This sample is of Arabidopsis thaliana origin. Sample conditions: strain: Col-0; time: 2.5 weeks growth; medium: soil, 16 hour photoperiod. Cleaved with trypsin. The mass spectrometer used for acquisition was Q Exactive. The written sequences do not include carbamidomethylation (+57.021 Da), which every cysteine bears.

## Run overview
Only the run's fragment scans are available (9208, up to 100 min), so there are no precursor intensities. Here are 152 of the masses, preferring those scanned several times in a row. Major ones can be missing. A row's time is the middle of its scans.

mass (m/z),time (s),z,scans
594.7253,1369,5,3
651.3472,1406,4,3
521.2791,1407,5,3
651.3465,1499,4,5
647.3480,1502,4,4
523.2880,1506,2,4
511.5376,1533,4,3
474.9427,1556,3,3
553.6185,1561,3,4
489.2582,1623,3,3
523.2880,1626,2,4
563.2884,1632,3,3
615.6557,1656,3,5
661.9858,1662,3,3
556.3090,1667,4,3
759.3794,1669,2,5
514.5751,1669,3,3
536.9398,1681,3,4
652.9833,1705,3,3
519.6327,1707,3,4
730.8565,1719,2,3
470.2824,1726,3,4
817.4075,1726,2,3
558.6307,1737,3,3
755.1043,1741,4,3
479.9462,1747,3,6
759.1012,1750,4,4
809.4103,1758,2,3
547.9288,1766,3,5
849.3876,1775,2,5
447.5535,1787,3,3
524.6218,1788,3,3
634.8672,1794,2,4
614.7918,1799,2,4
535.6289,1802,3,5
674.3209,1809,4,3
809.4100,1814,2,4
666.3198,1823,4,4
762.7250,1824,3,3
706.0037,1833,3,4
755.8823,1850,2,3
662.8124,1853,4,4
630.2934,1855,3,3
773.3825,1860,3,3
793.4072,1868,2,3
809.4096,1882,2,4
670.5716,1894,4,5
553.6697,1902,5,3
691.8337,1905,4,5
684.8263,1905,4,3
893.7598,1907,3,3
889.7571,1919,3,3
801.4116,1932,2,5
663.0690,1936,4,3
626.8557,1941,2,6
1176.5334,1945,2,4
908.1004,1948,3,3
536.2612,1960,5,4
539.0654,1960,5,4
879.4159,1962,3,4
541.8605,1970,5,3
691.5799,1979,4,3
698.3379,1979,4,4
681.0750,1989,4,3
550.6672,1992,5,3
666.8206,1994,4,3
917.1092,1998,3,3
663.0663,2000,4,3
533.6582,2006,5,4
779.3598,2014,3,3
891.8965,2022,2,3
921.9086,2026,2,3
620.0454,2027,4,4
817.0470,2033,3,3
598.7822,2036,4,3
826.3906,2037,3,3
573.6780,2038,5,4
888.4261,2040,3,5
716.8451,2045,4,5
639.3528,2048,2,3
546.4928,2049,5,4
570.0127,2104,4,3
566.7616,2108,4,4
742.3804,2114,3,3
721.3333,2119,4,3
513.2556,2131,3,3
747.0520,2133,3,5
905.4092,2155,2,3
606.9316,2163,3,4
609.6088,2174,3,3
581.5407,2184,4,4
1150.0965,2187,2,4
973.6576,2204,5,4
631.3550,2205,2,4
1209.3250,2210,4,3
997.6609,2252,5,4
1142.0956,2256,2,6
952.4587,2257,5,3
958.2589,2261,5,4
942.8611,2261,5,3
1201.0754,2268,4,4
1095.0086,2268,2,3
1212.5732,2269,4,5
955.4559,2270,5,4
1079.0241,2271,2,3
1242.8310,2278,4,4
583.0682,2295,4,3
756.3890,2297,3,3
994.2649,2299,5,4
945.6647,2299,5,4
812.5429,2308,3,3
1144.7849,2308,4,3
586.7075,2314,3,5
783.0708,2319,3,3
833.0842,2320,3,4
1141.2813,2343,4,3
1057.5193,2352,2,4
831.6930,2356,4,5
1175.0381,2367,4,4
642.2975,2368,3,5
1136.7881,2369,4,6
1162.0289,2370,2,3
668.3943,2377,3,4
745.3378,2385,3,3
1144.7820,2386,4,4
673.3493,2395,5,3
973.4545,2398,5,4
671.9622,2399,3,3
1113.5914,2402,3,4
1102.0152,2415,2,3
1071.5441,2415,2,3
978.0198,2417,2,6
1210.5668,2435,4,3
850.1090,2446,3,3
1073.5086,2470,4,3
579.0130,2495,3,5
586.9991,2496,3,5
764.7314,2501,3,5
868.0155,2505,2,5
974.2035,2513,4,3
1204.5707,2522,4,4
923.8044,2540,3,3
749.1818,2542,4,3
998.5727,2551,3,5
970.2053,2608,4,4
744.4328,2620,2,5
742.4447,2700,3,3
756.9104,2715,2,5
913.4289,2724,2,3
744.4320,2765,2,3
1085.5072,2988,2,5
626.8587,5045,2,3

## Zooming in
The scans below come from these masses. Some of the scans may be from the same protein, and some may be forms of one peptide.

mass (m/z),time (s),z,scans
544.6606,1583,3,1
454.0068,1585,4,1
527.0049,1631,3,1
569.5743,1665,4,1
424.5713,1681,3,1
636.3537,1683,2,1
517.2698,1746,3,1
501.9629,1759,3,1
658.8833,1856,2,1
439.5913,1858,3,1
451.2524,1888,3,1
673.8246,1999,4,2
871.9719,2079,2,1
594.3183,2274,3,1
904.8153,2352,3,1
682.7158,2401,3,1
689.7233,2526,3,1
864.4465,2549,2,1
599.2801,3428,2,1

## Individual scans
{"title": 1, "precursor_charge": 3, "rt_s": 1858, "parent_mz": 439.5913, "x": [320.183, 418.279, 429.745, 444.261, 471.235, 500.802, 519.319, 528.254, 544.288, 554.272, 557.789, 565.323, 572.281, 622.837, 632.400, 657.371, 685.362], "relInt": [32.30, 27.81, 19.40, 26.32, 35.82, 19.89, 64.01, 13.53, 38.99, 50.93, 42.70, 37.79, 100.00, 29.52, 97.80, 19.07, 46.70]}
Suggested sequence: DRAQTILTLASK
Posterior probability: 0.90
Other contenders: -
Protein: Monofunctional riboflavin biosynthesis protein RIBA 2, chloroplastic (RIBA2, Q6NLQ7)
Ions assigned: 572.281 b5; 632.400 y6; 519.319 y5; 554.272 b5-H2O; 685.362 b6; 544.288 a5; 471.235 b4; 657.371 a6

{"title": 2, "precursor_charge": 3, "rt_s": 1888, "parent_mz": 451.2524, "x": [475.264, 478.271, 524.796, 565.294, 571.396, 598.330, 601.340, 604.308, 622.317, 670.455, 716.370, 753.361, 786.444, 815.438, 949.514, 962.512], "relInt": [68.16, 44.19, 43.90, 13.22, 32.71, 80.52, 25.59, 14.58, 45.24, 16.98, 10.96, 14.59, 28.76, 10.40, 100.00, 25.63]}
Suggested sequence: GVFVYLRGPESK
Posterior probability: 0.90
Other contenders: -
Protein: Monofunctional riboflavin biosynthesis protein RIBA 2, chloroplastic (RIBA2, Q6NLQ7)
Ions assigned: 949.514 y8; 598.330 y10++; 475.264 y8++; 524.796 y9++; 786.444 y7

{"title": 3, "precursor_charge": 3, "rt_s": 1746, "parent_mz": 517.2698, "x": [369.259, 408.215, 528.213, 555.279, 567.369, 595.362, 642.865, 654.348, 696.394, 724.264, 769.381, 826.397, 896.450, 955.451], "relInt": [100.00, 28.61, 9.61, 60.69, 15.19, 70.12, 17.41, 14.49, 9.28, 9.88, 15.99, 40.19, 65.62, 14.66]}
Suggested sequence: RVIPEEGDVFSSSK
Posterior probability: 0.99
Other contenders: -
Protein: Monofunctional riboflavin biosynthesis protein RIBA 2, chloroplastic (RIBA2, Q6NLQ7)
Ions assigned: 369.259 b3; 595.362 b5; 896.450 b8; 555.279 y5; 826.397 y8; 408.215 y4; 769.381 y7; 955.451 y9; 654.348 y6

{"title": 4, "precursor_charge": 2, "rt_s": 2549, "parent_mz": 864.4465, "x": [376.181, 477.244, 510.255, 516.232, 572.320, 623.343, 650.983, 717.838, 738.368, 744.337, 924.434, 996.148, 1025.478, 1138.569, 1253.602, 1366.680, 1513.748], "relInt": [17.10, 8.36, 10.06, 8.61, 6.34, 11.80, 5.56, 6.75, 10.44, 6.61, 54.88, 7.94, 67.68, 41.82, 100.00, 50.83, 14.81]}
Suggested sequence: LTFLDLTGEDLYEAK
Posterior probability: 0.99
Other contenders: -
Protein: Protein ECERIFERUM 26 (CER26, Q9SVM9)
Ions assigned: 1253.602 y11; 1025.478 y9; 924.434 y8; 1366.680 y12; 1138.569 y10; 1513.748 y13; 623.343 y5; 738.368 y6; 510.255 y4

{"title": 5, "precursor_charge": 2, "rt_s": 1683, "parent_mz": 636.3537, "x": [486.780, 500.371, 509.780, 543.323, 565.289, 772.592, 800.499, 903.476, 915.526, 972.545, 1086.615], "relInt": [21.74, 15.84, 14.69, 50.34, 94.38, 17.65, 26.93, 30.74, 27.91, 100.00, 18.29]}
Suggested sequence: GEIGDGKDILVR
Posterior probability: 0.90
Other contenders: -
Protein: Monofunctional riboflavin biosynthesis protein RIBA 2, chloroplastic (RIBA2, Q6NLQ7)
Ions assigned: 972.545 y9; 543.323 y10++; 915.526 y8; 800.499 y7; 486.780 y9++

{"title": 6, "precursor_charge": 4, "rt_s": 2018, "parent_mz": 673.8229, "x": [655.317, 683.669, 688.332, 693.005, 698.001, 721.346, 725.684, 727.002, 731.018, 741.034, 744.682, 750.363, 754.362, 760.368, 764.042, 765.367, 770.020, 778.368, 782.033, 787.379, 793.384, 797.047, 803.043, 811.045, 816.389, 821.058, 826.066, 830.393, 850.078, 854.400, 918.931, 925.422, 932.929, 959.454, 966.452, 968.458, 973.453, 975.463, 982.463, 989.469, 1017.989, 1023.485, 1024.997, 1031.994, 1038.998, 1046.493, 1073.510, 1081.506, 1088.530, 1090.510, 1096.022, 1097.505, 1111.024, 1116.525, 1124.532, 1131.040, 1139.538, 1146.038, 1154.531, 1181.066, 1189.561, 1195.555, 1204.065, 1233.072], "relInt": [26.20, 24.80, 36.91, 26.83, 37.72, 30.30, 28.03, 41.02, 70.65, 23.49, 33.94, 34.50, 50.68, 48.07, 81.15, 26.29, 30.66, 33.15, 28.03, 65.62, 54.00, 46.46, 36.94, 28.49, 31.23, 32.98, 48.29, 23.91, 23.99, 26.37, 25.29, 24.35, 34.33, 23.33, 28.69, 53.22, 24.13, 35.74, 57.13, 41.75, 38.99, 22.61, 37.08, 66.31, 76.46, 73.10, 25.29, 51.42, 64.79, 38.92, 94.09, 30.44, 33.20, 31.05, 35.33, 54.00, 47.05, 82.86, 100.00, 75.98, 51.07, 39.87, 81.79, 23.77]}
Suggested sequence: GGLASGQGTDASQVQAALDMASSFASMK[Label:13C(6)]
Posterior probability: 0.30
Other contenders: -
Protein: Alanine--tRNA ligase (ALATS, P36428), if the peptide is right
Ions assigned: 982.463 y19++; 816.389 y8-H2O; 1116.525 y22-H2O++; 973.453 y19-H2O++; 1233.072 y25++

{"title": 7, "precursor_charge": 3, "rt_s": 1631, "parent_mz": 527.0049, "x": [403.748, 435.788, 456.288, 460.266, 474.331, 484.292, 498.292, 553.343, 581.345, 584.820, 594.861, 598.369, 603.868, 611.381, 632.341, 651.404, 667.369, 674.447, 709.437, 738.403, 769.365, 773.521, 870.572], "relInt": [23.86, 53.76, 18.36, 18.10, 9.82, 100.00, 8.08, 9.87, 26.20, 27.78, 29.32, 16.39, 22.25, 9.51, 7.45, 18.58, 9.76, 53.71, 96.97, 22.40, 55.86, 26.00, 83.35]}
Suggested sequence: VRVEPKPVTVTIIK
Posterior probability: 0.99
Other contenders: -
Protein: Protein ECERIFERUM 26 (CER26, Q9SVM9)
Ions assigned: 484.292 b4; 709.437 b6; 870.572 y8; 435.788 y8++; 674.447 y6; 594.861 b11-H2O++; 581.345 b5; 773.521 y7; 403.748 b7++; 603.868 b11++; 651.404 b12-H2O++; 553.343 b10++; 474.331 y4; 611.381 int(PVTVTI); 498.292 int(PVTVT)

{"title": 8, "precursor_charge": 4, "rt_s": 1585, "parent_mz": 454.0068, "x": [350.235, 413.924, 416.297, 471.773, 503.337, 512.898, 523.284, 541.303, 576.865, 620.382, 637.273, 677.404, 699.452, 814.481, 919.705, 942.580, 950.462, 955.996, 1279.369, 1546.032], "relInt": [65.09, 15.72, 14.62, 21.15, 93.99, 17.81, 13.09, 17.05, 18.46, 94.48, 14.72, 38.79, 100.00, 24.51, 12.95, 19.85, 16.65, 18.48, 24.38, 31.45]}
Suggested sequence: FQSPNPTVKDPVSIKR
Posterior probability: 0.90
Other contenders: -
Protein: Protein ECERIFERUM 26 (CER26, Q9SVM9)
Ions assigned: 699.452 y6; 620.382 y11++; 503.337 y4; 350.235 y6++; 677.404 y12++; 814.481 y7; 942.580 y8; 541.303 int(PTVKD); 413.924 y11+++; 416.297 y3

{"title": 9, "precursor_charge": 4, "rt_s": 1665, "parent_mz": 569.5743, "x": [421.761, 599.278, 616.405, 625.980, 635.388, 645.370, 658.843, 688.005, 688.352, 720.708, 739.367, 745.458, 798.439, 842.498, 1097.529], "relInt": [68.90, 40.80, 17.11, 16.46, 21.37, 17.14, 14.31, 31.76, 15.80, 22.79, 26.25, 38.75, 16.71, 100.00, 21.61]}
Suggested sequence: VPSNSNVGPAKPALTPEEVKLK
Posterior probability: 0.60
Other contenders: -
Protein: ubiquitinyl hydrolase 1 (AT9943_LOCUS350, A0A7G2DRW9), if the peptide is right
Ions assigned: 842.498 y7; 599.278 b6; 745.458 y6; 616.405 y5

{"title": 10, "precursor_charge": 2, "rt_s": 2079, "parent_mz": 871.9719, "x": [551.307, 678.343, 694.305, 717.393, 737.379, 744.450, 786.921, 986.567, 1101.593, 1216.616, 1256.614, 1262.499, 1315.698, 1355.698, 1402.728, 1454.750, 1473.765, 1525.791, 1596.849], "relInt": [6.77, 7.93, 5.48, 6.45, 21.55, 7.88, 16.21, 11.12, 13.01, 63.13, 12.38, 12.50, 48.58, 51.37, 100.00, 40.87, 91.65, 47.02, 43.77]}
Suggested sequence: GLVASVDDLERAEVAAK
Posterior probability: 0.99
Other contenders: -
Protein: Plastid-lipid-associated protein 6, chloroplastic (PAP6, Q9LW57)
Ions assigned: 1402.728 y13; 1473.765 y14; 1216.616 y11; 1355.698 b13; 1315.698 y12; 1525.791 b15; 1596.849 b16; 1454.750 b14; 737.379 y14++; 786.921 y15++; 1101.593 y10; 986.567 y9; 678.343 b13++; 744.450 y7; 551.307 y10++

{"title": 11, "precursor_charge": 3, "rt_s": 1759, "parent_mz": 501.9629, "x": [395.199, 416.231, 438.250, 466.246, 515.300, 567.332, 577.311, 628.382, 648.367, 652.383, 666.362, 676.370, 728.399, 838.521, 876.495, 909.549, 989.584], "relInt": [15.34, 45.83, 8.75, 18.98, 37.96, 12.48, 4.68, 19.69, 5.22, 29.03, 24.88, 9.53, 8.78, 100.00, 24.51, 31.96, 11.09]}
Suggested sequence: SIAVSHAPILVGPSR
Posterior probability: 0.99
Other contenders: -
Protein: Folate synthesis bifunctional protein, mitochondrial (MitHPPK/DHPS, Q9SZV3)
Ions assigned: 838.521 y8; 416.231 y4; 515.300 y5; 909.549 y9; 652.383 y13++; 666.362 b7; 876.495 b9; 628.382 y6; 567.332 y11++; 989.584 b10; 577.311 b6-H2O

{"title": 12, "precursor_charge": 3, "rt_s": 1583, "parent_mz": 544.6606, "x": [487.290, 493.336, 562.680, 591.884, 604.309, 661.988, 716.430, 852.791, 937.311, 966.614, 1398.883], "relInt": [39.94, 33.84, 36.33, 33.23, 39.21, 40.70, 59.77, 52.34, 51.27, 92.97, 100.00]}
Suggested sequence: SIAVSHAPILVGPSRK
Posterior probability: 0.60
Other contenders: -
Protein: Folate synthesis bifunctional protein, mitochondrial (MitHPPK/DHPS, Q9SZV3), if the peptide is right
Ions assigned: 966.614 y9; 716.430 y14++; 487.290 y4

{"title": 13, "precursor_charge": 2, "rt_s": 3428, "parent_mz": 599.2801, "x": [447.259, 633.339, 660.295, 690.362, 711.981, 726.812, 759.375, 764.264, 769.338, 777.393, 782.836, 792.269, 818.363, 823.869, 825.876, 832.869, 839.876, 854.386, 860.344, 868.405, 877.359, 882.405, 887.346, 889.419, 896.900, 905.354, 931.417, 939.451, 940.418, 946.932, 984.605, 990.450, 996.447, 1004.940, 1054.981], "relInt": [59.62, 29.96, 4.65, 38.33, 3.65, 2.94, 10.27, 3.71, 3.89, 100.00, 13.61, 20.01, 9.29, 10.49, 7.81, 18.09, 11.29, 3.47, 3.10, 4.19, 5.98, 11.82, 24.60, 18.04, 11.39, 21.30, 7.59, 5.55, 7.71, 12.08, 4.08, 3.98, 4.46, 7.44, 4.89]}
Suggested sequence: none found

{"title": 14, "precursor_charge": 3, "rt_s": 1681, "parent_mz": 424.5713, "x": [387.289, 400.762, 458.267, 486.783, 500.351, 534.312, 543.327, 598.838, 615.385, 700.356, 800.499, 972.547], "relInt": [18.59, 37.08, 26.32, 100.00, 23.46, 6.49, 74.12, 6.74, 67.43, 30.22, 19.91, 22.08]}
Same neutral mass as scan 5, at another charge and at about the same time. The peaks in common include scan 5's y7, y9, y9++ and y10++.
Suggested sequence: GEIGDGKDILVR
Posterior probability: 0.99
Other contenders: -
Protein: Monofunctional riboflavin biosynthesis protein RIBA 2, chloroplastic (RIBA2, Q6NLQ7)
Ions assigned: 486.783 y9++; 543.327 y10++; 615.385 y5; 458.267 y8++; 500.351 y4; 972.547 y9; 800.499 y7; 598.838 y11-H2O++; 534.312 y10-H2O++

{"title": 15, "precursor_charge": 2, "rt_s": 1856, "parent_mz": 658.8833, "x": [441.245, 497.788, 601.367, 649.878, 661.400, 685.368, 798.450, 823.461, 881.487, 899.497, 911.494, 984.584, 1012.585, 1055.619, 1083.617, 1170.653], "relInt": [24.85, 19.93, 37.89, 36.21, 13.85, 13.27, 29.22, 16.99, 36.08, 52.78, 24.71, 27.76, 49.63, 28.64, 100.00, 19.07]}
Suggested sequence: DRAQTILTLASK
Posterior probability: 0.99
Other contenders: -
Protein: Monofunctional riboflavin biosynthesis protein RIBA 2, chloroplastic (RIBA2, Q6NLQ7)
Ions assigned: 1083.617 b10; 899.497 b8; 1012.585 b9; 601.367 y11++; 649.878 precursor-H2O++; 881.487 b8-H2O; 798.450 b7; 1055.619 a10; 984.584 a9; 441.245 b8-H2O++; 497.788 b9-H2O++; 1170.653 b11; 685.368 b6

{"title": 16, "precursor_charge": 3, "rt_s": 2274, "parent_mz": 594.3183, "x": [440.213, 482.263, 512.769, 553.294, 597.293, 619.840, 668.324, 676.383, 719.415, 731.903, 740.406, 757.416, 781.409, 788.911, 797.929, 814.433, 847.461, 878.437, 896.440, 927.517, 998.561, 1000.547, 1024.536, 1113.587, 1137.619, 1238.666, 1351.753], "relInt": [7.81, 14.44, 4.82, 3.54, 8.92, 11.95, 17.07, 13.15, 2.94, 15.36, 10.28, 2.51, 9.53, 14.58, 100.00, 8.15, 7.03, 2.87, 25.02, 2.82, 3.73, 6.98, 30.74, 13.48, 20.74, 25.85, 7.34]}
Suggested sequence: SVDQLTLKDIADFTSK
Posterior probability: 0.99
Other contenders: -
Protein: Probable mitochondrial-processing peptidase subunit alpha-1, mitochondrial (MPPalpha1, Q9ZU25)
Ions assigned: 797.929 y14++; 1024.536 y9; 1238.666 y11; 896.440 y8; 1137.619 y10; 668.324 y6; 731.903 y13-NH3++; 788.911 y14-H2O++; 482.263 y4; 676.383 y12++; 619.840 y11++; 740.406 y13++; 781.409 y7; 597.293 y5; 440.213 y8-NH3++; 1351.753 y12; 847.461 y15++; 1000.547 b9; 512.769 y9++; 878.437 y8-H2O; 757.416 b7

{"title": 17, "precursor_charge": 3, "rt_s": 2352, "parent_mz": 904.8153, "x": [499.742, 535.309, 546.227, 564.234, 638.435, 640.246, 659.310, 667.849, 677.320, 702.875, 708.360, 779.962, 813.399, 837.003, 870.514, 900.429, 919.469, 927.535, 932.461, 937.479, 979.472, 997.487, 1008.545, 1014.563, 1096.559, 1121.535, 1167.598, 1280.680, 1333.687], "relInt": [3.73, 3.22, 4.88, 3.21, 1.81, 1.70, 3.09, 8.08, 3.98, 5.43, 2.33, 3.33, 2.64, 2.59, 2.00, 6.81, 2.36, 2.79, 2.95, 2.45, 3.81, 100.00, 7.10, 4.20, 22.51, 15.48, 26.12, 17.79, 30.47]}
Suggested sequence: VISKPLTMGSFGDVLAVPSYDTISSK
Posterior probability: 0.90
Other contenders: -
Protein: Probable mitochondrial-processing peptidase subunit alpha-1, mitochondrial (MPPalpha1, Q9ZU25)
Ions assigned: 997.487 y9; 1333.687 b13; 1167.598 y11; 1096.559 y10; 1280.680 y12; 900.429 y8; 1014.563 b10; 677.320 int(PSYDTI); 979.472 y9-H2O; 535.309 y5; 564.234 int(PSYDT); 927.535 b9; 813.399 y7; 708.360 b14-NH3++; 870.514 b8; 638.435 b6

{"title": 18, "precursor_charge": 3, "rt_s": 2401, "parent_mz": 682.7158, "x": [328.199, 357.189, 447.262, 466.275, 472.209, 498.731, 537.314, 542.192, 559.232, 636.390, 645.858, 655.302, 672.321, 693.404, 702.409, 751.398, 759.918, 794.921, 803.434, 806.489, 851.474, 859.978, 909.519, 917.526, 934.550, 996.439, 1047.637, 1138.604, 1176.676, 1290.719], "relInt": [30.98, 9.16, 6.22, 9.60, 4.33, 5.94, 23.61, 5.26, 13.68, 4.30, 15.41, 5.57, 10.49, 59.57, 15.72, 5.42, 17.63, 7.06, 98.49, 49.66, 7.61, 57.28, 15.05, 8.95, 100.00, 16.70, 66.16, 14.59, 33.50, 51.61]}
Suggested sequence: LDVLSDLNEIQLGVAYKR
Posterior probability: 0.99
Other contenders: -
Protein: Adenylosuccinate synthetase, chloroplastic (PURA, Q96529)
Ions assigned: 934.550 y8; 803.434 y14++; 1047.637 y9; 693.404 y6; 859.978 y15++; 1290.719 y11; 806.489 y7; 1176.676 y10; 537.314 y4; 759.918 y13++; 702.409 y12++; 645.858 y11++; 909.519 y16++; 466.275 y3; 917.526 y8-NH3; 851.474 y15-NH3++; 794.921 y14-NH3++; 751.398 y13-NH3++; 636.390 y5

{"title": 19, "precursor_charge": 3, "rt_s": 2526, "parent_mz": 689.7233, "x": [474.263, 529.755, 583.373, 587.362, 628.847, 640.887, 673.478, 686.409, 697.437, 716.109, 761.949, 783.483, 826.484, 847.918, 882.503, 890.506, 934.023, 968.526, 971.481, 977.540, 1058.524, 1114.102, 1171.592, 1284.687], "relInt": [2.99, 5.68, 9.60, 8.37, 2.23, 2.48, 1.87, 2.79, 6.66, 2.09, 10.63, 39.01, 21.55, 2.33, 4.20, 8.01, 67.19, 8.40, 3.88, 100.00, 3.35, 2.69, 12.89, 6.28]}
Suggested sequence: ISSQEELDRLLPVLEAVR
Posterior probability: 0.99
Other contenders: -
Protein: Folate synthesis bifunctional protein, mitochondrial (MitHPPK/DHPS, Q9SZV3)
Ions assigned: 977.540 y17++; 934.023 y16++; 783.483 y7; 826.484 y14++; 1171.592 b10; 761.949 y13++; 583.373 y10++; 968.526 y17-H2O++; 587.362 y5; 890.506 y15++; 697.437 y12++; 1284.687 b11; 529.755 b9++; 1058.524 b9; 474.263 y4; 686.409 y6; 640.887 y11++

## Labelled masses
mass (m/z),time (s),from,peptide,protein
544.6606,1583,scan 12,SIAVSHAPILVGPSRK (uncertain),"MitHPPK/DHPS, if the peptide is right"
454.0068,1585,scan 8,FQSPNPTVKDPVSIKR,CER26
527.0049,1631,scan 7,VRVEPKPVTVTIIK,CER26
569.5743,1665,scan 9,VPSNSNVGPAKPALTPEEVKLK (uncertain),"ubiquitinyl hydrolase 1 (A0A7G2DRW9), if the peptide is right"
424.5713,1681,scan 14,GEIGDGKDILVR,RIBA2
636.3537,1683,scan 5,GEIGDGKDILVR,RIBA2
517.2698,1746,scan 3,RVIPEEGDVFSSSK,RIBA2
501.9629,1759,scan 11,SIAVSHAPILVGPSR,MitHPPK/DHPS
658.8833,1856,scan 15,DRAQTILTLASK,RIBA2
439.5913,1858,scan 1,DRAQTILTLASK,RIBA2
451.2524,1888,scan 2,GVFVYLRGPESK,RIBA2
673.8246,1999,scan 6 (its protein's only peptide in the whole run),GGLASGQGTDASQVQAALDMASSFASMK[Label:13C(6)] (only a guess),"ALATS, if the peptide is right (rests on one peptide)"
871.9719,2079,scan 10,GLVASVDDLERAEVAAK,PAP6
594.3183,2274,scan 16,SVDQLTLKDIADFTSK,MPPalpha1
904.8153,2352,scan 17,VISKPLTMGSFGDVLAVPSYDTISSK,MPPalpha1
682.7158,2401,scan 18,LDVLSDLNEIQLGVAYKR,PURA
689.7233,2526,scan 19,ISSQEELDRLLPVLEAVR,MitHPPK/DHPS
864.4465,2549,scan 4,LTFLDLTGEDLYEAK,CER26
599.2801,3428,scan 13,unassigned,-

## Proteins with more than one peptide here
- Scans 1, 2, 3, 5, 14 and 15: 4 peptides of Monofunctional riboflavin biosynthesis protein RIBA 2, chloroplastic (RIBA2, Q6NLQ7). These scans cover residues 45-58, 208-219, 346-357 and 390-401 of its 476 residues.
- Scans 4, 7 and 8: 3 peptides of Protein ECERIFERUM 26 (CER26, Q9SVM9). These scans cover residues 201-216, 274-287 and 355-369 of its 428 residues.
- Scans 11 and 19: 2 peptides of Folate synthesis bifunctional protein, mitochondrial (MitHPPK/DHPS, Q9SZV3). These scans cover residues 327-344 and 479-493 of its 554 residues. Scan 12 may belong here too.
- Scans 16 and 17: 2 peptides of Probable mitochondrial-processing peptidase subunit alpha-1, mitochondrial (MPPalpha1, Q9ZU25). These scans cover residues 460-501 of its 503 residues.